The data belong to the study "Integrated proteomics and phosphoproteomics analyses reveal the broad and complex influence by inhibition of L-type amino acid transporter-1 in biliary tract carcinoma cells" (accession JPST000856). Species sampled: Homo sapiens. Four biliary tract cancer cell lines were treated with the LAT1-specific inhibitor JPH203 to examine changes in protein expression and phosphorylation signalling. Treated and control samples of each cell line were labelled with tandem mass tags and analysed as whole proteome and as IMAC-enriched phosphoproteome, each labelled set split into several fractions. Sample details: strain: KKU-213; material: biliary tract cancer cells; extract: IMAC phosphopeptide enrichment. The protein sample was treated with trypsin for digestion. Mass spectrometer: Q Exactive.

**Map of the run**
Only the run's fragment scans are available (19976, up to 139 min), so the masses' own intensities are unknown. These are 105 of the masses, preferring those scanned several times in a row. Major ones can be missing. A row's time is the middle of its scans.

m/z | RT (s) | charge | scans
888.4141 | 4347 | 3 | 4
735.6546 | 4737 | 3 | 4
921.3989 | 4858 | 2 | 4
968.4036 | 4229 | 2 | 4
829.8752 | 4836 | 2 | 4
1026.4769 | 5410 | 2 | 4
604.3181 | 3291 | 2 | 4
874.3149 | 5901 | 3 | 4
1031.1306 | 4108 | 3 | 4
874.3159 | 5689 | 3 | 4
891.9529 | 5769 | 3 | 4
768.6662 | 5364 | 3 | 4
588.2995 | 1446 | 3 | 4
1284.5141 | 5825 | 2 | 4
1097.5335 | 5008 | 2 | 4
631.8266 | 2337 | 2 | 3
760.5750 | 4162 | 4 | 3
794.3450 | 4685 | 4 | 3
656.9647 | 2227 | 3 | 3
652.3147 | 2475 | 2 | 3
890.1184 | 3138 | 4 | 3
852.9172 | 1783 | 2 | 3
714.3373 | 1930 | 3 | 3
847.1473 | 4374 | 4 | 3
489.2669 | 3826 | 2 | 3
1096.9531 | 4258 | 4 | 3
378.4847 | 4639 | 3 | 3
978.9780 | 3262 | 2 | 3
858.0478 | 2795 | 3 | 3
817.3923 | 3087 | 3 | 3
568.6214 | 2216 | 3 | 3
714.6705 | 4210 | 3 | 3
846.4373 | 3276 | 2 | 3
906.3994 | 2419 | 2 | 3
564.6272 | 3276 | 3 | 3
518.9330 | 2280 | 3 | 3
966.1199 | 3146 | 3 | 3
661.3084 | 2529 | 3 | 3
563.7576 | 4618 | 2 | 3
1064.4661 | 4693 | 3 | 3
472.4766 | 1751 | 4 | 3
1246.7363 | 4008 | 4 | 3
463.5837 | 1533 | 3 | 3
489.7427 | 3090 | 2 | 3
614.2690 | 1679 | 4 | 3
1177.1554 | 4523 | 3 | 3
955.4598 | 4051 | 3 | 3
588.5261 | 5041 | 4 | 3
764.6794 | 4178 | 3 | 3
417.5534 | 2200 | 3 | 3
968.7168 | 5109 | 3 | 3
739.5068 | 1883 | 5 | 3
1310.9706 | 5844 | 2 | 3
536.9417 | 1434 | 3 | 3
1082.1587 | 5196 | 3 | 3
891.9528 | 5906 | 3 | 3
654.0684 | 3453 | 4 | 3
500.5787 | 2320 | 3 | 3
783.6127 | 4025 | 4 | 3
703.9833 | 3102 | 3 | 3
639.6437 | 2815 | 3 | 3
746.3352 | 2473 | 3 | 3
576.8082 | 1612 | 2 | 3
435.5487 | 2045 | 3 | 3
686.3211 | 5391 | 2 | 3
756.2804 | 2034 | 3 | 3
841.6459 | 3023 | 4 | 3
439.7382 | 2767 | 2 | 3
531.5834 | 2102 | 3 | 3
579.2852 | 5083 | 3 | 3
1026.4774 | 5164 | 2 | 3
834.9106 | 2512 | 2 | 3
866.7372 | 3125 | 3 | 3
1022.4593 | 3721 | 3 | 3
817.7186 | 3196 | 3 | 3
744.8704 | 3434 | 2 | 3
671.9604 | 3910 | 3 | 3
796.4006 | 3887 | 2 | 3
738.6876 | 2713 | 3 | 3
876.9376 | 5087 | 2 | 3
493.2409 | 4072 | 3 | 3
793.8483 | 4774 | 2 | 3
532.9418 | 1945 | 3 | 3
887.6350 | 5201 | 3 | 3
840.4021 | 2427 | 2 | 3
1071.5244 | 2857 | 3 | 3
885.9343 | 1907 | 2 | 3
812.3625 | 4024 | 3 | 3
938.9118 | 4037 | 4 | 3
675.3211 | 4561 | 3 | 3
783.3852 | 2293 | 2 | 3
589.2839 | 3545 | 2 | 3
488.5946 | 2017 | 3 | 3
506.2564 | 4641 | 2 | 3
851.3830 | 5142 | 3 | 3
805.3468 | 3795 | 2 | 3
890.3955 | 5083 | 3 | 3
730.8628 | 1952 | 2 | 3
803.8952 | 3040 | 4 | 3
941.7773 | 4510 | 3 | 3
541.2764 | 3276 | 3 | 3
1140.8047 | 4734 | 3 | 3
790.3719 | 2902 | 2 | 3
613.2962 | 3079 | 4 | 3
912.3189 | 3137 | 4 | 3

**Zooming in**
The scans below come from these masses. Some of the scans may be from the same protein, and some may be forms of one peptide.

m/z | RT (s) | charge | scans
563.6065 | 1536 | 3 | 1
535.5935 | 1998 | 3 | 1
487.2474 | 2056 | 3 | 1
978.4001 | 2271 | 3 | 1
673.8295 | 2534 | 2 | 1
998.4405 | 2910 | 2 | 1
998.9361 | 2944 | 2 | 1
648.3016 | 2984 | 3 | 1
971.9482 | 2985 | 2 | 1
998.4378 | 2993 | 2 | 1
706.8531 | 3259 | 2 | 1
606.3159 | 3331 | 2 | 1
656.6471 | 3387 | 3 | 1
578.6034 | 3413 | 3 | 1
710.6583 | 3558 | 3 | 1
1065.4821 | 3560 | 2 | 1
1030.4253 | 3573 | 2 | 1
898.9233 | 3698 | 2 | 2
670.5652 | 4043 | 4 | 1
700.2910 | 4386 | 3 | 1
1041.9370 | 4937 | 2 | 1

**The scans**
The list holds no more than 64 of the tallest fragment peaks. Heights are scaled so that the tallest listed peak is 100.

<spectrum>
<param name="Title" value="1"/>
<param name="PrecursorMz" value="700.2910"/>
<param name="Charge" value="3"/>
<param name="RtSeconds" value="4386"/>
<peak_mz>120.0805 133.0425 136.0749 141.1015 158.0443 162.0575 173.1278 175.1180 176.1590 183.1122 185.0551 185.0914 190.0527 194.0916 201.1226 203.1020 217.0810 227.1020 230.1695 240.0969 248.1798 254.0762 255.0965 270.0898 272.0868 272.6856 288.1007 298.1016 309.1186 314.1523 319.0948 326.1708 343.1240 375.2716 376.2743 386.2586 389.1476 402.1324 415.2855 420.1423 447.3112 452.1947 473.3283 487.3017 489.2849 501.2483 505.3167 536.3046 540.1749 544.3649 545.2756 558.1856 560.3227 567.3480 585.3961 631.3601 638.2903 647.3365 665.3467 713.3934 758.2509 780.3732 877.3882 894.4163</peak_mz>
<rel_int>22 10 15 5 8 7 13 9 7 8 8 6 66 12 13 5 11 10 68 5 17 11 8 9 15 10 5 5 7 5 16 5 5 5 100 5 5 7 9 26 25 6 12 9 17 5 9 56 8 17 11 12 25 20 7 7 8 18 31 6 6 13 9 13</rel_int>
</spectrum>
Assignments: 376.2743 (y1 +K[+229.1629]); 536.3046 (y2 +C[+57.0215]); 665.3467 (y3 +E); 780.3732 (y4 +D); 894.4163 (y5 +N); 190.0527 (b1 +[+42.0106]-M[+15.9949]); 319.0948 (b2 +E); 420.1423 (b3 +T); 647.3365 (y3-H2O); 877.3882 (y5-NH3); 255.0965 (b2-CH4SO); 402.1324 (b3-H2O); 162.0575 (a1); 133.0425 (imm. C(cam)); 230.1695 (intact tag)
Sequence: [+42.0106]-M[+15.9949]ETSSMLS[+79.9663]SLNDEC[+57.0215]K[+229.1629], 35% / [+42.0106]-M[+15.9949]ETSSMLSS[+79.9663]LNDEC[+57.0215]K[+229.1629], 25% / [+42.0106]-M[+15.9949]ETSS[+79.9663]MLSSLNDEC[+57.0215]K[+229.1629], 20% / [+42.0106]-M[+15.9949]ETS[+79.9663]SMLSSLNDEC[+57.0215]K[+229.1629], 15%
Localization is not certain.

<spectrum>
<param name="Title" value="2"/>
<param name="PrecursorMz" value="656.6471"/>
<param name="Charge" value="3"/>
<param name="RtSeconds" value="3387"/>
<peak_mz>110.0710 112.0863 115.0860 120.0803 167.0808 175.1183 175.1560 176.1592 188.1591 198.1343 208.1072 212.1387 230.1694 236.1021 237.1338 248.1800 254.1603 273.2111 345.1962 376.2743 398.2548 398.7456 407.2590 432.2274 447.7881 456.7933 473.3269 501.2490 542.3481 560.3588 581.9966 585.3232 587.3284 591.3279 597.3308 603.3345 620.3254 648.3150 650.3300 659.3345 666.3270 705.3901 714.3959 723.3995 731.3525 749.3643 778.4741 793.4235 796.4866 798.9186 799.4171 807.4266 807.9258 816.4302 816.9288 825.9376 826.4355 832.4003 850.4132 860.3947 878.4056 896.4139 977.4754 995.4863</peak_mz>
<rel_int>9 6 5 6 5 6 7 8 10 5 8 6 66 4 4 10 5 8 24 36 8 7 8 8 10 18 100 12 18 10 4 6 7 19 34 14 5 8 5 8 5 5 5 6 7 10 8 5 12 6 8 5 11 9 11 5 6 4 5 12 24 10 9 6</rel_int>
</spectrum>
Assignments: 376.2743 (y1 +K[+229.1629]); 473.3269 (y2 +P); 345.1962 (b1 +[+229.1629]-D); 432.2274 (b2 +S); 666.3270 (b4 +SF); 542.3481 (y3-H3PO4); 398.2548 (y5-H3PO4^2+); 447.7881 (y6-H3PO4^2+); 501.2490 (b3-H2O); 648.3150 (b4-H2O); 749.3643 (b5-H3PO4); 878.4056 (b6-H3PO4); 977.4754 (b7-H3PO4); 112.0863 (imm. R-NH3); 120.0803 (imm. F); 230.1694 (intact tag)
Sequence: [+229.1629]-DSSFT[+79.9663]EVPRS[+79.9663]PK[+229.1629], 75% / [+229.1629]-DSS[+79.9663]FTEVPRS[+79.9663]PK[+229.1629], 20%
Localization is not certain.

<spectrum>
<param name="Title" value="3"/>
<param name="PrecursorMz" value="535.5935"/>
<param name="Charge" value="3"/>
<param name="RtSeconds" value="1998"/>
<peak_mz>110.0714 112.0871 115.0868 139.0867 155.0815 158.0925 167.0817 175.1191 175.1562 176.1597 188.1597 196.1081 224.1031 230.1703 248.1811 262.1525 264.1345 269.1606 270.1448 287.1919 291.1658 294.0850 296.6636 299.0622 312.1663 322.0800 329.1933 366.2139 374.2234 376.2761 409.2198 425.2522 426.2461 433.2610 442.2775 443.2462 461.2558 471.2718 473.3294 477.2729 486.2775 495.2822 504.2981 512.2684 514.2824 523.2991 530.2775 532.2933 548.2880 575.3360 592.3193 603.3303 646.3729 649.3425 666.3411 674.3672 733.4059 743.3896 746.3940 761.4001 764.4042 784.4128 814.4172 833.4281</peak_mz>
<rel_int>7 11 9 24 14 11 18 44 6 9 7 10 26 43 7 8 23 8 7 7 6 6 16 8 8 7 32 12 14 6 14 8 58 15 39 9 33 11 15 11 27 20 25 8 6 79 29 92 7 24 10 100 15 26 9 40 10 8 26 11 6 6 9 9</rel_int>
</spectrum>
Assignments: 175.1191 (y1 +R); 329.1933 (y3 +PG); 426.2461 (y4 +P); 523.2991 (y5 +P); 262.1525 (y5^2+); 287.1919 (b1 +[+229.1629]-G); 374.2234 (b2 +S); 461.2558 (b3 +S); 532.2933 (b4 +A); 603.3303 (b5 +A); 674.3672 (b6 +A); 761.4001 (b7 +S); 158.0925 (y1-NH3); 312.1663 (y3-NH3); 409.2198 (y4-NH3); 592.3193 (y6-H3PO4); 296.6636 (y6-H3PO4^2+); 649.3425 (y7-H3PO4); 746.3940 (y8-H3PO4); 833.4281 (y9-H3PO4); 443.2462 (b3-H2O); 514.2824 (b4-H2O); 743.3896 (b7-H2O); 433.2610 (a3); 504.2981 (a4); 575.3360 (a5); 646.3729 (a6); 733.4059 (a7); 155.0815 (internal-PG); 322.0800 (internal-PGS[+79.9663]); 112.0871 (imm. R-NH3); 230.1703 (intact tag)
Sequence: [+229.1629]-GSSAAASPGS[+79.9663]PPPGR, 99%

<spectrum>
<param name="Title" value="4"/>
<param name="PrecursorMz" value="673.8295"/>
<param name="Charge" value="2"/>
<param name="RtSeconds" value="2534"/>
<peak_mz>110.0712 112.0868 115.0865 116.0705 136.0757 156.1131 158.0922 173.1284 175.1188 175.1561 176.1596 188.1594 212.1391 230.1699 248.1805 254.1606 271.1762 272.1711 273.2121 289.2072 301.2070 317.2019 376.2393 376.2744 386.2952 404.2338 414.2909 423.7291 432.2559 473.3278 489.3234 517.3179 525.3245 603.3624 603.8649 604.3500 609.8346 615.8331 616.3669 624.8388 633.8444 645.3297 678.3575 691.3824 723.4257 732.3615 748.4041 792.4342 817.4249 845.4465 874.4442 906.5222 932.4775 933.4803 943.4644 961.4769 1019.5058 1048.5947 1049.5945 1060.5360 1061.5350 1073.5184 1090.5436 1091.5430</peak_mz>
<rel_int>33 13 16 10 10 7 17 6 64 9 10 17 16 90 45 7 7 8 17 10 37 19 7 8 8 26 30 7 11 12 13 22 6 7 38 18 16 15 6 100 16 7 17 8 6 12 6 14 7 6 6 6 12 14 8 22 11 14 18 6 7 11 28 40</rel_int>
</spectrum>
Assignments: 175.1188 (y1 +R); 432.2559 (y4 +GSL); 317.2019 (b1 +[+229.1629]-S); 404.2338 (b2 +S); 517.3179 (b3 +I); 604.3500 (b4 +S); 691.3824 (b5 +S); 748.4041 (b6 +G); 158.0922 (y1-NH3); 271.1762 (y2-NH3); 645.3297 (y7-H3PO4); 732.3615 (y8-H3PO4); 845.4465 (y9-H3PO4); 932.4775 (y10-H3PO4); 817.4249 (b7-H3PO4); 874.4442 (b8-H3PO4); 961.4769 (b9-H3PO4); 289.2072 (a1); 376.2393 (a2); 489.3234 (a3); 624.8388 (parent-H3PO4^2+); 112.0868 (imm. R-NH3); 230.1699 (intact tag); 933.4803 (y10-H3PO4 isotope)
Sequence: [+229.1629]-SSISSGS[+79.9663]GSLR, 95%

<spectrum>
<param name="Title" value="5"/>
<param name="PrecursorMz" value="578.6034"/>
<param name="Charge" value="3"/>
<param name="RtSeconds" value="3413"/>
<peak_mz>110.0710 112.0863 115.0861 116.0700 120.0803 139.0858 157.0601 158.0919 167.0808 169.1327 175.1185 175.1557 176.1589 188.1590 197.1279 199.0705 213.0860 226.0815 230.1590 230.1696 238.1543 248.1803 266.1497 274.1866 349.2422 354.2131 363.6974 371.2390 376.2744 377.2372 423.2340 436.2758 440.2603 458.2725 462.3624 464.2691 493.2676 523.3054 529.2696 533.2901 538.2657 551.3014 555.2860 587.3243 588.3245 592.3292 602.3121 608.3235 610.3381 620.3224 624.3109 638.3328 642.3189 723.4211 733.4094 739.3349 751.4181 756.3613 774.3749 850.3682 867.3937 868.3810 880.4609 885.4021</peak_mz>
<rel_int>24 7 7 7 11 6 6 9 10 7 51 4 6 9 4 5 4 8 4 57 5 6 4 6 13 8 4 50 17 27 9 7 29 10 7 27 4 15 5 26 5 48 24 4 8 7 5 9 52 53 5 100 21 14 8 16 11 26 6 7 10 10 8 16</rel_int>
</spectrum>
Assignments: 175.1185 (y1 +R); 274.1866 (y2 +V); 371.2390 (y3 +P); 377.2372 (b1 +[+229.1629]-F); 464.2691 (b2 +S); 551.3014 (b3 +S); 638.3328 (b4 +S); 751.4181 (b5 +I); 880.4609 (b6 +E); 158.0919 (y1-NH3); 354.2131 (y3-NH3); 440.2603 (y4-H3PO4); 555.2860 (y5-H3PO4); 642.3189 (y6-H3PO4); 756.3613 (y7-H3PO4); 885.4021 (y8-H3PO4); 533.2901 (b3-H2O); 620.3224 (b4-H2O); 733.4094 (b5-H2O); 349.2422 (a1); 436.2758 (a2); 523.3054 (a3); 610.3381 (a4); 723.4211 (a5); 867.3937 (parent^2+); 169.1327 (internal-PV-CO); 197.1279 (internal-PV); 112.0863 (imm. R-NH3); 120.0803 (imm. F); 230.1696 (intact tag)
Sequence: [+229.1629]-FSSSIENSDS[+79.9663]PVR, 95%

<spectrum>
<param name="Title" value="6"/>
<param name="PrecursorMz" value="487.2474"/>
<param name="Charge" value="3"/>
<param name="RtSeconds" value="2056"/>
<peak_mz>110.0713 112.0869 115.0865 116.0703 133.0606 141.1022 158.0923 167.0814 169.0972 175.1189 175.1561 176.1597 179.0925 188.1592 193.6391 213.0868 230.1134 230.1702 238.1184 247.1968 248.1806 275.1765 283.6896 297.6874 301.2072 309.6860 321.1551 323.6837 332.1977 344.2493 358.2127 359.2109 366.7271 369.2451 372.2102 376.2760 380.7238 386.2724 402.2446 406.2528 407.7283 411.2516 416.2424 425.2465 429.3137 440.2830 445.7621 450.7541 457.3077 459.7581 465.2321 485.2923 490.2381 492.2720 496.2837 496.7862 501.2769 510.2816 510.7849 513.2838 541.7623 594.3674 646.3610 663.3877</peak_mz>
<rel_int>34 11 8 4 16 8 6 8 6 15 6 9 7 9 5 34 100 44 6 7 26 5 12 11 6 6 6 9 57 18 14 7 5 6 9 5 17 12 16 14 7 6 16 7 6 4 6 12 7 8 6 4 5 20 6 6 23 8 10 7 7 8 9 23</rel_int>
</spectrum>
Assignments: 376.2760 (y1 +K[+229.1629]); 386.2724 (b1 +[+229.1629]-R); 193.6391 (b1^2+); 457.3077 (b2 +A); 594.3674 (b3 +H); 297.6874 (b3^2+); 440.2830 (b2-NH3); 663.3877 (b4-H3PO4); 332.1977 (b4-H3PO4^2+); 429.3137 (a2); 110.0713 (imm. H); 112.0869 (imm. R-NH3); 230.1702 (intact tag)
Sequence: [+229.1629]-RAHS[+79.9663]C[+57.0215]YK[+229.1629], 80% / [+229.1629]-RAHSC[+57.0215]Y[+79.9663]K[+229.1629], 10%
Localization is not certain.

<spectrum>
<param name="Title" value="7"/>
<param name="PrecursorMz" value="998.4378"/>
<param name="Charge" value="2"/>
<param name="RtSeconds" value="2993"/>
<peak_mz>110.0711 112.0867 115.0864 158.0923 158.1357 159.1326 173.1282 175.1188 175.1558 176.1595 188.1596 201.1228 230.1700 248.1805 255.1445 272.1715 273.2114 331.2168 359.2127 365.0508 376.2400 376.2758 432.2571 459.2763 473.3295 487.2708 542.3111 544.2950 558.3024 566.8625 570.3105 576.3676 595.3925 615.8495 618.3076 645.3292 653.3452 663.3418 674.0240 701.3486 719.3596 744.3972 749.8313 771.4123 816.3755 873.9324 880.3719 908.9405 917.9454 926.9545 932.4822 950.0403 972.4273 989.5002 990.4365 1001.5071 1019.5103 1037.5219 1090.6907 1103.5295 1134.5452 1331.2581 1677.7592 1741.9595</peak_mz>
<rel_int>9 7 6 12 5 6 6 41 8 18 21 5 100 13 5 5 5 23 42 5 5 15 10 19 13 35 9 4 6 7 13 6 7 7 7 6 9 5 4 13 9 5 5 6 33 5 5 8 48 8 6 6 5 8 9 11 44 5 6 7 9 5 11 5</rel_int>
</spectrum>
Assignments: 175.1188 (y1 +R); 432.2571 (y4 +GSL); 359.2127 (b1 +[+229.1629]-E); 487.2708 (b2 +Q); 618.3076 (b3 +M); 158.0923 (y1-NH3); 558.3024 (y6-H3PO4); 645.3292 (y7-H3PO4); 932.4822 (y10-H3PO4); 1019.5103 (y11-H3PO4); 701.3486 (b4-CH4SO); 331.2168 (a1); 459.2763 (a2); 112.0867 (imm. R-NH3); 230.1700 (intact tag)
Sequence: [+229.1629]-EQMM[+15.9949]NSSISSGS[+79.9663]GSLR, 35% / [+229.1629]-EQMM[+15.9949]NSSIS[+79.9663]SGSGSLR, 30% / [+229.1629]-EQMM[+15.9949]NSS[+79.9663]ISSGSGSLR, 20% / [+229.1629]-EQMM[+15.9949]NSSISS[+79.9663]GSGSLR, 5%
Localization is not certain.

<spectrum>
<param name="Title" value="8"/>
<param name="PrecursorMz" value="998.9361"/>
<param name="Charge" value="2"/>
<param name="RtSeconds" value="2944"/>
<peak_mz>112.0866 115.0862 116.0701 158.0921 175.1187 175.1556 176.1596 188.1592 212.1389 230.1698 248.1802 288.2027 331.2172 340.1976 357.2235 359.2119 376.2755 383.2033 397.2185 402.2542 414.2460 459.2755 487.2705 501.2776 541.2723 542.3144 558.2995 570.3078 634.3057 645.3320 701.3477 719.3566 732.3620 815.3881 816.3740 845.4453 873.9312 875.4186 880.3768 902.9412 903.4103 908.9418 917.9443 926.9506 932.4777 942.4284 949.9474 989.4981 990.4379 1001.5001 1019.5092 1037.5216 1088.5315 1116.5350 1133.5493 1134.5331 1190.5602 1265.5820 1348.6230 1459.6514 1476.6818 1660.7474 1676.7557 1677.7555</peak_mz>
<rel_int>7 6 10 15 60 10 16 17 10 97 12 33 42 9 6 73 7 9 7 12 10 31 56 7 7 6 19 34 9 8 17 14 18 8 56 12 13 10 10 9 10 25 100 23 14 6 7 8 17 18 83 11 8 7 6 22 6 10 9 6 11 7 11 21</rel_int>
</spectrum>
Assignments: 175.1187 (y1 +R); 288.2027 (y2 +L); 359.2119 (b1 +[+229.1629]-E); 487.2705 (b2 +Q); 634.3057 (b3 +M[+15.9949]); 158.0921 (y1-NH3); 357.2235 (y3-H3PO4); 414.2460 (y4-H3PO4); 501.2776 (y5-H3PO4); 558.2995 (y6-H3PO4); 645.3320 (y7-H3PO4); 732.3620 (y8-H3PO4); 845.4453 (y9-H3PO4); 932.4777 (y10-H3PO4); 1019.5092 (y11-H3PO4); 1133.5493 (y12-H3PO4); 570.3078 (b3-CH4SO); 701.3477 (b4-CH4SO); 815.3881 (b5-CH4SO); 331.2172 (a1); 459.2755 (a2); 112.0866 (imm. R-NH3); 230.1698 (intact tag)
Sequence: [+229.1629]-EQM[+15.9949]MNSSISSGSGS[+79.9663]LR selected as M+1, 90%

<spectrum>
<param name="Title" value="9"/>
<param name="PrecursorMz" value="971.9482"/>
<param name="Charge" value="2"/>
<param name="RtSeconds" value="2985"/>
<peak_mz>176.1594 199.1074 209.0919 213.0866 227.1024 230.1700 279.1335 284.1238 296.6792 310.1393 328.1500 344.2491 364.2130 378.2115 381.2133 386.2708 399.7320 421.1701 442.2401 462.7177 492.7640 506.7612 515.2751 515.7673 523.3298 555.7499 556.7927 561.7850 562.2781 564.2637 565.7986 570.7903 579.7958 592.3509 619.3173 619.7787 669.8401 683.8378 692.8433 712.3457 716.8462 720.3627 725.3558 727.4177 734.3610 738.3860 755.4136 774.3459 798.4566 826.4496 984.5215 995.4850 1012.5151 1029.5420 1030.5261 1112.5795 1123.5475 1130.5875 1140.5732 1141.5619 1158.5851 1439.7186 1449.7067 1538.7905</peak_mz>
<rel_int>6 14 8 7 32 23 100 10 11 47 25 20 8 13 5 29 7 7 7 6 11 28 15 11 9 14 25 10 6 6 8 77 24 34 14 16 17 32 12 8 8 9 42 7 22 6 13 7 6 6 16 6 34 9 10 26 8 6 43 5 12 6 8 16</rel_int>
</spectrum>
Assignments: 279.1335 (y2 +PY); 386.2708 (b1 +[+229.1629]-R); 523.3298 (b2 +H); 555.7499 (b7^2+); 619.7787 (b8^2+ +Q); 592.3509 (b3-H3PO4); 755.4136 (b4-H3PO4); 826.4496 (b5-H3PO4); 1012.5151 (b7-H3PO4); 506.7612 (b7-H3PO4^2+); 1140.5732 (b8-H3PO4); 570.7903 (b8-H3PO4^2+); 619.3173 (b9-H3PO4^2+); 683.8378 (b10-H3PO4^2+); 734.3610 (b11-H3PO4^2+); 774.3459 (b11-H2O^2+); 199.1074 (internal-PE-CO); 209.0919 (internal-PE-H2O); 227.1024 (internal-PE); 310.1393 (internal-PET-H2O); 328.1500 (internal-PET); 421.1701 (internal-YAGE); 230.1700 (intact tag)
Sequence: [+229.1629]-RHS[+79.9663]YAGEQPETVPY, 99%

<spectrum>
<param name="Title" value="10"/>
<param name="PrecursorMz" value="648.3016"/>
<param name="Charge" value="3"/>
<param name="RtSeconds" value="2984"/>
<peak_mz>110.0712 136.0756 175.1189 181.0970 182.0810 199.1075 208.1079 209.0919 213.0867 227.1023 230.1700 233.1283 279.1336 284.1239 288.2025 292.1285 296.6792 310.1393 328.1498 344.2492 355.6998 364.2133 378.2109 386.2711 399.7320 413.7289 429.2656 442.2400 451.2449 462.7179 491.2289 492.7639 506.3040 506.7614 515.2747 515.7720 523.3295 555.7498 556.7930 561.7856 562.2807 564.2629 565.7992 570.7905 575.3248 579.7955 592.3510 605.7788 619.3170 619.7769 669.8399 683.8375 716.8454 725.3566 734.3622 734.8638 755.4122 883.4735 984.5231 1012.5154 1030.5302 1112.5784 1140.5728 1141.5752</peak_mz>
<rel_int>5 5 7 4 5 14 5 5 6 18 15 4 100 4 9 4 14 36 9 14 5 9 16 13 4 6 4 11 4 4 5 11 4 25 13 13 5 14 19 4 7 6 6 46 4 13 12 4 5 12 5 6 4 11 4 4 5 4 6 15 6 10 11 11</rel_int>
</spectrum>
Same neutral mass as scan 9, at another charge and at about the same time. Recurring here: that scan's b1, b2, b7^2+, b8^2+ and y2.
Assignments: 182.0810 (y1 +Y); 279.1336 (y2 +P); 386.2711 (b1 +[+229.1629]-R); 523.3295 (b2 +H); 462.7179 (b5^2+ +S[+79.9663]YA); 491.2289 (b6^2+ +G); 555.7498 (b7^2+ +E); 619.7769 (b8^2+ +Q); 506.3040 (b2-NH3); 592.3510 (b3-H3PO4); 296.6792 (b3-H3PO4^2+); 755.4122 (b4-H3PO4); 378.2109 (b4-H3PO4^2+); 413.7289 (b5-H3PO4^2+); 883.4735 (b6-H3PO4); 442.2400 (b6-H3PO4^2+); 1012.5154 (b7-H3PO4); 506.7614 (b7-H3PO4^2+); 1140.5728 (b8-H3PO4); 570.7905 (b8-H3PO4^2+); 619.3170 (b9-H3PO4^2+); 683.8375 (b10-H3PO4^2+); 734.3622 (b11-H3PO4^2+); 199.1075 (internal-PE-CO); 209.0919 (internal-PE-H2O); 227.1023 (internal-PE); 292.1285 (internal-YAG); 310.1393 (internal-PET-H2O); 328.1498 (internal-PET); 110.0712 (imm. H); 136.0756 (imm. Y); 230.1700 (intact tag); 734.8638 (b11-H3PO4^2+ isotope); 1141.5752 (b8-H3PO4 isotope)
Sequence: [+229.1629]-RHS[+79.9663]YAGEQPETVPY, 99%

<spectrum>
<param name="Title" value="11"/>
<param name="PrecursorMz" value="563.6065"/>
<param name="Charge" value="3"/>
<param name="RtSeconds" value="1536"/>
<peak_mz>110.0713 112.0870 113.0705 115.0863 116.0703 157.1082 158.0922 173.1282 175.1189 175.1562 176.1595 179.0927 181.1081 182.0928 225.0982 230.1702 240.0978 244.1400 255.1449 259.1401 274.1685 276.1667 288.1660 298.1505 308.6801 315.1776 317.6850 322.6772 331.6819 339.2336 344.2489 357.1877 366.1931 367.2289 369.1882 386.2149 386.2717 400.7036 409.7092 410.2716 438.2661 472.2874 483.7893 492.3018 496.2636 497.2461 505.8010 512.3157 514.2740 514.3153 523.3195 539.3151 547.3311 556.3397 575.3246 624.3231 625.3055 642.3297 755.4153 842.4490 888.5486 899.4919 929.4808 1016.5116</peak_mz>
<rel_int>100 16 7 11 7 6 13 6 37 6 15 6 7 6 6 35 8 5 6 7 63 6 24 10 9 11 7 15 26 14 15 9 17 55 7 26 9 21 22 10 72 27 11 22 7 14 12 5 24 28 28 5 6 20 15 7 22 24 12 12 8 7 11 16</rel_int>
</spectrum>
Assignments: 175.1189 (y1 +R); 367.2289 (b1 +[+229.1629]-H); 438.2661 (b2 +A); 575.3246 (b3 +H); 288.1660 (b3^2+); 331.6819 (b4^2+ +S); 157.1082 (y1-H2O); 158.0922 (y1-NH3); 244.1400 (y2-H3PO4); 315.1776 (y3-H3PO4); 386.2149 (y4-H3PO4); 514.2740 (y5-H3PO4); 642.3297 (y6-H3PO4); 755.4153 (y7-H3PO4); 842.4490 (y8-H3PO4); 929.4808 (y9-H3PO4); 1016.5116 (y10-H3PO4); 322.6772 (b4-H2O^2+); 366.1931 (b5-H2O^2+); 409.7092 (b6-H2O^2+); 339.2336 (a1); 410.2716 (a2); 547.3311 (a3); 225.0982 (internal-HS); 110.0713 (imm. H); 112.0870 (imm. R-NH3); 230.1702 (intact tag)
Sequence: [+229.1629]-HAHSSSLQQAAS[+79.9663]R, 99%

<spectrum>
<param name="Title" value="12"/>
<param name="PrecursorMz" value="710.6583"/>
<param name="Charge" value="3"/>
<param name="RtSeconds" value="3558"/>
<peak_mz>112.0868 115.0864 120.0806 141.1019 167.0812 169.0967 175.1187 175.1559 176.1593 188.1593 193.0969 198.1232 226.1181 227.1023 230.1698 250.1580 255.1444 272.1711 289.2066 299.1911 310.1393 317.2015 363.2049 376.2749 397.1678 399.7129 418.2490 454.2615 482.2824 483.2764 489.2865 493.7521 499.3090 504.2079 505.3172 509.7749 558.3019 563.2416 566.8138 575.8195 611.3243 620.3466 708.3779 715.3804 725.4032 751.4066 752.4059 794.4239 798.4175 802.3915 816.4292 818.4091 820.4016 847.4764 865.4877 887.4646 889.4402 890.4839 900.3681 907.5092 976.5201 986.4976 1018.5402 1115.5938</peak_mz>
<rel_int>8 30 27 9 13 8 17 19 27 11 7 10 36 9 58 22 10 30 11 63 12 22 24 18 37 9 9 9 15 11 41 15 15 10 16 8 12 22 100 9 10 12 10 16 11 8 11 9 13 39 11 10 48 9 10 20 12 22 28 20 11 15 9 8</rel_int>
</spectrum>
Assignments: 175.1187 (y1 +R); 272.1711 (y2 +P); 499.3090 (y4 +AR); 250.1580 (y4^2+); 725.4032 (y6 +PE); 363.2049 (y6^2+); 397.1678 (b1 +[+229.1629]-S[+79.9663]); 900.3681 (b6); 255.1444 (y2-NH3); 482.2824 (y4-NH3); 611.3243 (y5-NH3); 708.3779 (y6-NH3); 794.4239 (y7-H3PO4); 907.5092 (y8-H3PO4); 454.2615 (y8-H3PO4^2+); 566.8138 (y10-H3PO4^2+); 818.4091 (y15-H3PO4^2+); 483.2764 (b3-H3PO4); 563.2416 (b3-H2O); 802.3915 (b6-H3PO4); 504.2079 (internal-PSFGD); 112.0868 (imm. R-NH3); 120.0806 (imm. F); 230.1698 (intact tag)
Sequence: [+229.1629]-S[+79.9663]PSFGDPQLS[+79.9663]PEARPR, 95% / [+229.1629]-SPS[+79.9663]FGDPQLS[+79.9663]PEARPR, 5%
Localization is not certain.

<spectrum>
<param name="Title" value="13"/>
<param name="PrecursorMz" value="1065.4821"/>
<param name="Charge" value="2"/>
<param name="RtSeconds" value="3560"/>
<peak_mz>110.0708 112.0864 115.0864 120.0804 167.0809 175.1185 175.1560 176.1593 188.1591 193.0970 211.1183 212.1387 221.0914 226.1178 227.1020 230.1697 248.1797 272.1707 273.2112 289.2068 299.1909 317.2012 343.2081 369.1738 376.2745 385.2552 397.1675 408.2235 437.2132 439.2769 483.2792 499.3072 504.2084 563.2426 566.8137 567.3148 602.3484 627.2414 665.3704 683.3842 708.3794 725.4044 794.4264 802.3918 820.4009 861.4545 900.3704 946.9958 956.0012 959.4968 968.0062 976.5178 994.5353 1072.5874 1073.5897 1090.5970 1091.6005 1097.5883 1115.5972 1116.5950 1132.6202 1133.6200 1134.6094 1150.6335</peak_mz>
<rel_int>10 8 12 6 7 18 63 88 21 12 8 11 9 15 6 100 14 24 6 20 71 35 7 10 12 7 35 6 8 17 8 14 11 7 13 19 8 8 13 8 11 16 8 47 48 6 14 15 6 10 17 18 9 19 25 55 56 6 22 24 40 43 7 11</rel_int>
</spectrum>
Same neutral mass as scan 12, in a different charge state and at about the same time. Recurring here: that scan's b1, b6, y1, y2, y4 and y6.
Assignments: 175.1185 (y1 +R); 272.1707 (y2 +P); 499.3072 (y4 +AR); 725.4044 (y6 +PE); 397.1675 (b1 +[+229.1629]-S[+79.9663]); 900.3704 (b6); 708.3794 (y6-NH3); 794.4264 (y7-H3PO4); 1132.6202 (y10-H3PO4); 566.8137 (y10-H3PO4^2+); 483.2792 (b3-H3PO4); 563.2426 (b3-H2O); 802.3918 (b6-H3PO4); 369.1738 (a1); 504.2084 (internal-PSFGD); 112.0864 (imm. R-NH3); 120.0804 (imm. F); 230.1697 (intact tag); 1133.6200 (y10-H3PO4 isotope)
Sequence: [+229.1629]-S[+79.9663]PSFGDPQLS[+79.9663]PEARPR, 90% / [+229.1629]-SPS[+79.9663]FGDPQLS[+79.9663]PEARPR, 5%
Localization is not certain.

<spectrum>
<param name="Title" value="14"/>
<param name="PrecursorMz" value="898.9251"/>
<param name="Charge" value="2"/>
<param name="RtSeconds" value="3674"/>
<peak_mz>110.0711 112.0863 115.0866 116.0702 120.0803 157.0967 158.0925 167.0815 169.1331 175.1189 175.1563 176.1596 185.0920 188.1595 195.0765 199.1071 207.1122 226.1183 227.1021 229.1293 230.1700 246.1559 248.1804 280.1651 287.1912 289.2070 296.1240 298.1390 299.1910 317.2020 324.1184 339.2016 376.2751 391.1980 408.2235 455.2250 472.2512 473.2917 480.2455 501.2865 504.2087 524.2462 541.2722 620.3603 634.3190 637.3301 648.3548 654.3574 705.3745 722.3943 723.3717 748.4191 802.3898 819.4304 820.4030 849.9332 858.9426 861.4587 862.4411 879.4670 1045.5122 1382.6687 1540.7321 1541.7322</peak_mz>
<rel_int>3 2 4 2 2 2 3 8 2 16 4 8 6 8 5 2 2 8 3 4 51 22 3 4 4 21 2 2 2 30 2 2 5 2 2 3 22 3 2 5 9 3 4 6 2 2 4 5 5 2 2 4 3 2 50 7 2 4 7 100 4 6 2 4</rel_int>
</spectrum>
Assignments: 175.1189 (y1 +R); 246.1559 (y2 +A); 472.2512 (y4 +PE); 317.2020 (b1 +[+229.1629]-S); 501.2865 (b3 +PS); 648.3548 (b4 +F); 705.3745 (b5 +G); 820.4030 (b6 +D); 1045.5122 (b8 +PQ); 158.0925 (y1-NH3); 229.1293 (y2-NH3); 455.2250 (y4-NH3); 541.2722 (y5-H3PO4); 654.3574 (y6-H3PO4); 879.4670 (y8-H3PO4); 1382.6687 (y13-H3PO4); 802.3898 (b6-H2O); 289.2070 (a1); 473.2917 (a3); 620.3603 (a4); 849.9332 (parent-H3PO4^2+); 157.0967 (internal-PS-CO); 167.0815 (internal-PS-H2O); 185.0920 (internal-PS); 199.1071 (internal-PE-CO); 226.1183 (internal-PQ); 227.1021 (internal-PE); 298.1390 (internal-PEA); 339.2016 (internal-PQL); 504.2087 (internal-PSFGD); 112.0863 (imm. R-NH3); 120.0803 (imm. F); 230.1700 (intact tag)
Sequence: [+229.1629]-SPSFGDPQLS[+79.9663]PEAR, 99%

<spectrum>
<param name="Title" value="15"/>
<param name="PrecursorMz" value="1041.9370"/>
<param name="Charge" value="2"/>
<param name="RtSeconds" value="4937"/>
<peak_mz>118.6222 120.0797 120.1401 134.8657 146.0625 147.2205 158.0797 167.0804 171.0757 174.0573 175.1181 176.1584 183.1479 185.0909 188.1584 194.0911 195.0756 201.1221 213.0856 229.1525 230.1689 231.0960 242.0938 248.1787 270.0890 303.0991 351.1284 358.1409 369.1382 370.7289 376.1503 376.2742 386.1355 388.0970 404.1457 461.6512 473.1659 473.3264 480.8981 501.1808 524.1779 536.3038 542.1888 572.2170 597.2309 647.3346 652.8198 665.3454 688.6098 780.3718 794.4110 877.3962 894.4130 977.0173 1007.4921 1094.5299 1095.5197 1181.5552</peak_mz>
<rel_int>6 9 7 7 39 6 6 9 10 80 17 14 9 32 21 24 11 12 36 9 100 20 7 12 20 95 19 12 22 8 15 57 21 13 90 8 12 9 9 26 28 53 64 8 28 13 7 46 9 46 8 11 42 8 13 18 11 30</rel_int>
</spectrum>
Assignments: 376.2742 (y1 +K[+229.1629]); 536.3038 (y2 +C[+57.0215]); 665.3454 (y3 +E); 780.3718 (y4 +D); 894.4130 (y5 +N); 1007.4921 (y6 +L); 1094.5299 (y7 +S); 1181.5552 (y8 +S); 174.0573 (b1 +[+42.0106]-M); 303.0991 (b2 +E); 404.1457 (b3 +T); 647.3346 (y3-H2O); 386.1355 (b3-H2O); 473.1659 (b4-H2O); 146.0625 (a1); 376.1503 (a3); 201.1221 (internal-LS); 213.0856 (internal-ET-H2O); 231.0960 (internal-ET); 230.1689 (intact tag)
Sequence: [+42.0106]-METSS[+79.9663]MLSSLNDEC[+57.0215]K[+229.1629], 55% / [+42.0106]-METS[+79.9663]SMLSSLNDEC[+57.0215]K[+229.1629], 35%
Localization is not certain.

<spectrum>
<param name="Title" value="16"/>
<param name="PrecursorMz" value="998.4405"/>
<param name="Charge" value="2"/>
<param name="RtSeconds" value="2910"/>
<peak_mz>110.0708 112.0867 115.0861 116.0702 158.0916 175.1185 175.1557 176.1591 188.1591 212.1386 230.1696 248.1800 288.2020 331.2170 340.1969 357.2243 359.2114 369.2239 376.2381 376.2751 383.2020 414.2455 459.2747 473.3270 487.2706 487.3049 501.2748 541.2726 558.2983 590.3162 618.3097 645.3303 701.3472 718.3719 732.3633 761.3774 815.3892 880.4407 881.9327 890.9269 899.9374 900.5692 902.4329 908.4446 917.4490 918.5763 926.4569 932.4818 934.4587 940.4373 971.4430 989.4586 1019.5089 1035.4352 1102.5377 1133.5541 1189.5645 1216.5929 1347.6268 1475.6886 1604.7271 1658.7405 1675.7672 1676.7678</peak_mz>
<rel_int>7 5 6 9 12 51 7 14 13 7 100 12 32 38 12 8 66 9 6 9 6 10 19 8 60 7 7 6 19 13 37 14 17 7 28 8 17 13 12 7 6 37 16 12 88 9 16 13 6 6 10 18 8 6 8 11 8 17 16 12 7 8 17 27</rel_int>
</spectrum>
Assignments: 175.1185 (y1 +R); 288.2020 (y2 +L); 359.2114 (b1 +[+229.1629]-E); 487.2706 (b2 +Q); 618.3097 (b3 +M); 158.0916 (y1-NH3); 357.2243 (y3-H3PO4); 414.2455 (y4-H3PO4); 501.2748 (y5-H3PO4); 558.2983 (y6-H3PO4); 645.3303 (y7-H3PO4); 732.3633 (y8-H3PO4); 932.4818 (y10-H3PO4); 1019.5089 (y11-H3PO4); 1133.5541 (y12-H3PO4); 701.3472 (b4-CH4SO); 815.3892 (b5-CH4SO); 989.4586 (b7-CH4SO); 1035.4352 (b7-H2O); 1102.5377 (b8-CH4SO); 1189.5645 (b9-CH4SO); 331.2170 (a1); 459.2747 (a2); 590.3162 (a3); 112.0867 (imm. R-NH3); 230.1696 (intact tag)
Sequence: [+229.1629]-EQMM[+15.9949]NSSISSGSGS[+79.9663]LR, 98%

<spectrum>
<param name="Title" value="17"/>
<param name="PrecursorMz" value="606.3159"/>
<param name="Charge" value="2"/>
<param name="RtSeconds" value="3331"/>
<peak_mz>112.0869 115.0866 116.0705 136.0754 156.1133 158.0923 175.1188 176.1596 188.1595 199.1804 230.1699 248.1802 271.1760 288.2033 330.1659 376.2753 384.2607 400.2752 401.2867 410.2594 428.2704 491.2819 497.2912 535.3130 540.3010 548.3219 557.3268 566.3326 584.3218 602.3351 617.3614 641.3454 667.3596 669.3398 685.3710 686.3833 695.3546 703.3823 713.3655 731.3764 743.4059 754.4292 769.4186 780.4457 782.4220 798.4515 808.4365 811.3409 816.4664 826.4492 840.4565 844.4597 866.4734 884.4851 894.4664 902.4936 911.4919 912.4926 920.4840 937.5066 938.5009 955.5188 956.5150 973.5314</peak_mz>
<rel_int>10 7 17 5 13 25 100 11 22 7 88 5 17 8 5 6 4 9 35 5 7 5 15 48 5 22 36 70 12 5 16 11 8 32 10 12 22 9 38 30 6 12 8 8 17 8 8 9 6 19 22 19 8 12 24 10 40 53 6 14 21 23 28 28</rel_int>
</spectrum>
Assignments: 175.1188 (y1 +R); 288.2033 (y2 +L); 401.2867 (y3 +L); 617.3614 (y5 +SE); 428.2704 (b2 +[+229.1629]-PT); 811.3409 (b5 +S[+79.9663]SE); 158.0923 (y1-NH3); 271.1760 (y2-NH3); 384.2607 (y3-NH3); 686.3833 (y6-H3PO4); 410.2594 (b2-H2O); 497.2912 (b3-H3PO4); 584.3218 (b4-H3PO4); 713.3655 (b5-H3PO4); 826.4492 (b6-H3PO4); 400.2752 (a2); 557.3268 (parent-H3PO4^2+); 330.1659 (internal-SEL); 112.0869 (imm. R-NH3); 230.1699 (intact tag)
Sequence: [+229.1629]-PTS[+79.9663]SELLR, 95%

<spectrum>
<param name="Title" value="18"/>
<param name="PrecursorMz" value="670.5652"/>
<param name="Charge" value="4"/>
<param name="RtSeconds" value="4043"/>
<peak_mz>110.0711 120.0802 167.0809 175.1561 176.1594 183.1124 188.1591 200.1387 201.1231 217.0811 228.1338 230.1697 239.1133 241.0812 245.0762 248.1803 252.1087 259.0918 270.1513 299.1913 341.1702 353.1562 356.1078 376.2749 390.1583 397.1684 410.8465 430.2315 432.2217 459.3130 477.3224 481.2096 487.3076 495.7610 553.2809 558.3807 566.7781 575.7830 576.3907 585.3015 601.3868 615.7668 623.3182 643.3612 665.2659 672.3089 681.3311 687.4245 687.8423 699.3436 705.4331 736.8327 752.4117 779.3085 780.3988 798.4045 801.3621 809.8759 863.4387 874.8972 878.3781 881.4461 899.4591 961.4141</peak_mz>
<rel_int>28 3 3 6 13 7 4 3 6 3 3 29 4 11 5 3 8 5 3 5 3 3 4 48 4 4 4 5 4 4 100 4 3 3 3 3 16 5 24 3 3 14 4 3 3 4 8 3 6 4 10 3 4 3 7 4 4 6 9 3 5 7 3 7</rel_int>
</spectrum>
Assignments: 376.2749 (y1 +K[+229.1629]); 477.3224 (y2 +T); 576.3907 (y3 +V); 705.4331 (y4 +E); 397.1684 (b1 +[+229.1629]-S[+79.9663]); 665.2659 (b3 +MH); 779.3085 (b4 +N); 390.1583 (b4^2+); 878.3781 (b5 +V); 615.7668 (b8^2+ +THN); 410.8465 (b8^3+); 672.3089 (b9^2+ +L); 736.8327 (b10^2+ +E); 459.3130 (y2-H2O); 558.3807 (y3-H2O); 687.4245 (y4-H2O); 430.2315 (b2-H3PO4); 681.3311 (b4-H3PO4); 341.1702 (b4-H3PO4^2+); 780.3988 (b5-H3PO4); 881.4461 (b6-H3PO4); 961.4141 (b6-H2O); 481.2096 (b6-H2O^2+); 566.7781 (b8-H3PO4^2+); 623.3182 (b9-H3PO4^2+); 687.8423 (b10-H3PO4^2+); 809.8759 (b12-H3PO4^2+); 183.1124 (internal-VT-H2O); 200.1387 (internal-NL-CO); 201.1231 (internal-VT); 217.0811 (internal-ED-CO); 228.1338 (internal-NL); 239.1133 (internal-TH); 241.0812 (internal-EE-H2O); 245.0762 (internal-ED); 252.1087 (internal-HN); 259.0918 (internal-EE); 353.1562 (internal-THN); 110.0711 (imm. H); 230.1697 (intact tag)
Sequence: [+229.1629]-S[+79.9663]MHNVTHNLEEDEEEVTK[+229.1629], 99%

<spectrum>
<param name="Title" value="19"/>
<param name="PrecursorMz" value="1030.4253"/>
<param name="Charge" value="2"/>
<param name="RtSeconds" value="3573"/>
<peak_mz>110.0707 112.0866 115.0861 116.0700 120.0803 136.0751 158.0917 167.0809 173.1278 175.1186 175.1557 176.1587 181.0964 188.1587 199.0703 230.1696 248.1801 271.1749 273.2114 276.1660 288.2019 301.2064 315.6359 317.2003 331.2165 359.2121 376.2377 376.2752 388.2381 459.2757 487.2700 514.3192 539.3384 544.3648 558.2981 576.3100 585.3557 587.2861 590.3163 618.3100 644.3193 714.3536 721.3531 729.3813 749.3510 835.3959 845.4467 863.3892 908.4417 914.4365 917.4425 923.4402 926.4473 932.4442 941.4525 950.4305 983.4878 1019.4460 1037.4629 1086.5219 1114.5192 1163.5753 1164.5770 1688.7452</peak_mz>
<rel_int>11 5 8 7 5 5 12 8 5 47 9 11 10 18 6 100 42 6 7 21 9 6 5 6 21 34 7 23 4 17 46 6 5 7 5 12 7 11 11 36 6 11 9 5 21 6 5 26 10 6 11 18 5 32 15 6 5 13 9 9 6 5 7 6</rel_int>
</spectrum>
Assignments: 175.1186 (y1 +R); 288.2019 (y2 +L); 576.3100 (y6); 359.2121 (b1 +[+229.1629]-E); 487.2700 (b2 +Q); 618.3100 (b3 +M); 749.3510 (b4 +M); 863.3892 (b5 +N); 950.4305 (b6 +S); 158.0917 (y1-NH3); 271.1749 (y2-NH3); 558.2981 (y6-H2O); 845.4467 (y9-H3PO4); 1019.4460 (b7-H3PO4); 331.2165 (a1); 459.2757 (a2); 590.3163 (a3); 721.3531 (a4); 835.3959 (a5); 112.0866 (imm. R-NH3); 230.1696 (intact tag)
Sequence: [+229.1629]-EQMMNSS[+79.9663]ISS[+79.9663]GSGSLR, 45% / [+229.1629]-EQMMNSS[+79.9663]IS[+79.9663]SGSGSLR, 20% / [+229.1629]-EQMMNSSIS[+79.9663]S[+79.9663]GSGSLR, 15%
Localization is not certain.

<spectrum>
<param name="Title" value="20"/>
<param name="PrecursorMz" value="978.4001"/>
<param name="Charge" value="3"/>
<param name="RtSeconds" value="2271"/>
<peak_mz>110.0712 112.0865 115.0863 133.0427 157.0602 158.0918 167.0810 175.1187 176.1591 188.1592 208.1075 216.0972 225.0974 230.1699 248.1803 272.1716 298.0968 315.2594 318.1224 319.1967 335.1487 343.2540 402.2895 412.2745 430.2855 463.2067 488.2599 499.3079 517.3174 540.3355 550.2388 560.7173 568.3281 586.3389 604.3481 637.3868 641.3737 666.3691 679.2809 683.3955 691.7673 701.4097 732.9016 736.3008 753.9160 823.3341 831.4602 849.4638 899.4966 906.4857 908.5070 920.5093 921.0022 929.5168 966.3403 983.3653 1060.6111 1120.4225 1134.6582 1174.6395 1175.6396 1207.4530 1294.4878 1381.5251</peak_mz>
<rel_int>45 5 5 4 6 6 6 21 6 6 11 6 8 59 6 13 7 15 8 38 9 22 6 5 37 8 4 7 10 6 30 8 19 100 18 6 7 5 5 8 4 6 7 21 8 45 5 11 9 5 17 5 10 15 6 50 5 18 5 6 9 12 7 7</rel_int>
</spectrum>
Assignments: 175.1187 (y1 +R); 335.1487 (y2 +C[+57.0215]); 463.2067 (y3 +Q); 550.2388 (y4 +S); 679.2809 (y5 +E); 736.3008 (y6 +G); 823.3341 (y7 +S); 983.3653 (y8 +C[+57.0215]); 1120.4225 (y9 +H); 560.7173 (y9^2+); 1207.4530 (y10 +S); 1294.4878 (y11 +S); 1381.5251 (y12 +S); 343.2540 (b1 +[+229.1629]-L); 430.2855 (b2 +S); 517.3174 (b3 +S); 604.3481 (b4 +S); 158.0918 (y1-NH3); 318.1224 (y2-NH3); 966.3403 (y8-NH3); 412.2745 (b2-H2O); 499.3079 (b3-H2O); 586.3389 (b4-H2O); 683.3955 (b5-H2O); 315.2594 (a1); 402.2895 (a2); 216.0972 (internal-SQ); 225.0974 (internal-SH); 298.0968 (internal-HC[+57.0215]); 110.0712 (imm. H); 112.0865 (imm. R-NH3); 133.0427 (imm. C(cam)); 230.1699 (intact tag)
Sequence: [+229.1629]-LSSSPPS[+79.9663]GSGGGGGASSSSHC[+57.0215]SGESQC[+57.0215]R, 60% / [+229.1629]-LSSSPPSGS[+79.9663]GGGGGASSSSHC[+57.0215]SGESQC[+57.0215]R, 30% / [+229.1629]-LSSSPPSGSGGGGGAS[+79.9663]SSSHC[+57.0215]SGESQC[+57.0215]R, 5%
Localization is not certain.

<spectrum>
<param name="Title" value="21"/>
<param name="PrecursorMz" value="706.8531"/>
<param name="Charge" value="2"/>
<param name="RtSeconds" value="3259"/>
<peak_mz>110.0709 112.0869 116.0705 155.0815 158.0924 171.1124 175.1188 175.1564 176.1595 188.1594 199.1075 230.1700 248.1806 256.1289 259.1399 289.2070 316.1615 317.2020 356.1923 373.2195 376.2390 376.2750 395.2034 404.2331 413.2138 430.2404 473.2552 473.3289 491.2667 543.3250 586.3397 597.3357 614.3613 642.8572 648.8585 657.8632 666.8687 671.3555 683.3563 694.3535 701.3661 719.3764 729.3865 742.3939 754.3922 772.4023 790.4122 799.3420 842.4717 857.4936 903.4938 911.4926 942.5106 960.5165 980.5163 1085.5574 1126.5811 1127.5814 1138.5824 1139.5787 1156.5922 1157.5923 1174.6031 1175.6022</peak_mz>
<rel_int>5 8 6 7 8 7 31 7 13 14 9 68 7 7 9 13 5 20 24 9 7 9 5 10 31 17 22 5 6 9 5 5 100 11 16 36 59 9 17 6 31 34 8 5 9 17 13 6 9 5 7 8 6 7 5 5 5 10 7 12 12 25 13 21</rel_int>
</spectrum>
Assignments: 175.1188 (y1 +R); 373.2195 (y3 +PT); 430.2404 (y4 +G); 543.3250 (y5 +L); 614.3613 (y6 +A); 729.3865 (y7 +D); 842.4717 (y8 +L); 317.2020 (b1 +[+229.1629]-S); 404.2331 (b2 +S); 799.3420 (b5 +S[+79.9663]LD); 158.0924 (y1-NH3); 259.1399 (y2-NH3); 356.1923 (y3-NH3); 413.2138 (y4-NH3); 597.3357 (y6-NH3); 911.4926 (y9-H3PO4); 473.2552 (b3-H3PO4); 586.3397 (b4-H3PO4); 701.3661 (b5-H3PO4); 772.4023 (b6-H3PO4); 942.5106 (b8-H3PO4); 289.2070 (a1); 376.2390 (a2); 657.8632 (parent-H3PO4^2+); 155.0815 (internal-GP); 171.1124 (internal-LG); 199.1075 (internal-PT); 256.1289 (internal-GPT); 112.0869 (imm. R-NH3); 230.1700 (intact tag)
Sequence: [+229.1629]-SSS[+79.9663]LDALGPTR, 98%

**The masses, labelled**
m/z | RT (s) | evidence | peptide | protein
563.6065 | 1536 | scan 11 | [+229.1629]-HAHSSSLQQAAS[+79.9663]R | SVIL
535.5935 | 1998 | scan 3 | [+229.1629]-GSSAAASPGS[+79.9663]PPPGR | STK32C
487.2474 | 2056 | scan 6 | [+229.1629]-RAHS[+79.9663]C[+57.0215]YK[+229.1629] (site uncertain) | TRPS1
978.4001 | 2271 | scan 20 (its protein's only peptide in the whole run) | [+229.1629]-LSSSPPS[+79.9663]GSGGGGGASSSSHC[+57.0215]SGESQC[+57.0215]R (site uncertain) | AMMECR1 (rests on one peptide)
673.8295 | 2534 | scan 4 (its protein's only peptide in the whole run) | [+229.1629]-SSISSGS[+79.9663]GSLR | DLG1 (rests on one peptide)
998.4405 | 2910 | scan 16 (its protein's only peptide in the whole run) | [+229.1629]-EQMM[+15.9949]NSSISSGSGS[+79.9663]LR | DLG1 (rests on one peptide)
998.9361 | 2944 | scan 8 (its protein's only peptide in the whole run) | [+229.1629]-EQM[+15.9949]MNSSISSGSGS[+79.9663]LR selected as M+1 | DLG1 (rests on one peptide)
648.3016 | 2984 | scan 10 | [+229.1629]-RHS[+79.9663]YAGEQPETVPY | FAM83B
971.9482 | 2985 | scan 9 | [+229.1629]-RHS[+79.9663]YAGEQPETVPY | FAM83B
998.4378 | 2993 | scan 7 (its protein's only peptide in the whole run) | [+229.1629]-EQMM[+15.9949]NSSISSGS[+79.9663]GSLR (site uncertain) | DLG1 (rests on one peptide)
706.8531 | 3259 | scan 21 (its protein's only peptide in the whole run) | [+229.1629]-SSS[+79.9663]LDALGPTR | C1orf198 (rests on one peptide)
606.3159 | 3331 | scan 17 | [+229.1629]-PTS[+79.9663]SELLR | FAM83B
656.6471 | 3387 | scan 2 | [+229.1629]-DSSFT[+79.9663]EVPRS[+79.9663]PK[+229.1629] (site uncertain) | SVIL
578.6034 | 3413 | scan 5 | [+229.1629]-FSSSIENSDS[+79.9663]PVR | SVIL
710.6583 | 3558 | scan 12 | [+229.1629]-S[+79.9663]PSFGDPQLS[+79.9663]PEARPR (site uncertain) | a variant or close relative of SVIL
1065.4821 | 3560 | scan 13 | [+229.1629]-S[+79.9663]PSFGDPQLS[+79.9663]PEARPR (site uncertain) | a variant or close relative of SVIL
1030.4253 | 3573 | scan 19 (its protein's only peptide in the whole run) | [+229.1629]-EQMMNSS[+79.9663]ISS[+79.9663]GSGSLR (only a guess) | DLG1, if the peptide is right (rests on one peptide)
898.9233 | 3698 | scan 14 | [+229.1629]-SPSFGDPQLS[+79.9663]PEAR | SVIL
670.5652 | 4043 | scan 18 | [+229.1629]-S[+79.9663]MHNVTHNLEEDEEEVTK[+229.1629] | FAM83B
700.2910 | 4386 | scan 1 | [+42.0106]-M[+15.9949]ETSSMLS[+79.9663]SLNDEC[+57.0215]K[+229.1629] (site uncertain) | FAM83B
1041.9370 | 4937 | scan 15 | [+42.0106]-METSS[+79.9663]MLSSLNDEC[+57.0215]K[+229.1629] (site uncertain) | FAM83B

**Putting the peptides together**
- Scans 1, 9, 10, 15, 17 and 18: 4 peptides of Protein FAM83B (FAM83B, Q5T0W9). These scans cover residues 1-15, 386-399, 709-726 and 918-925 of its 1011 residues.
- Scans 2, 5, 11, 12, 13 and 14: 5 peptides of Supervillin (SVIL, O95425) or of its close relatives.
- Scans 4, 7, 8 and 16: 2 peptides of Disks large homolog 1 (DLG1, Q12959). These scans cover residues 562-577 of its 904 residues. Scan 19 may belong here too.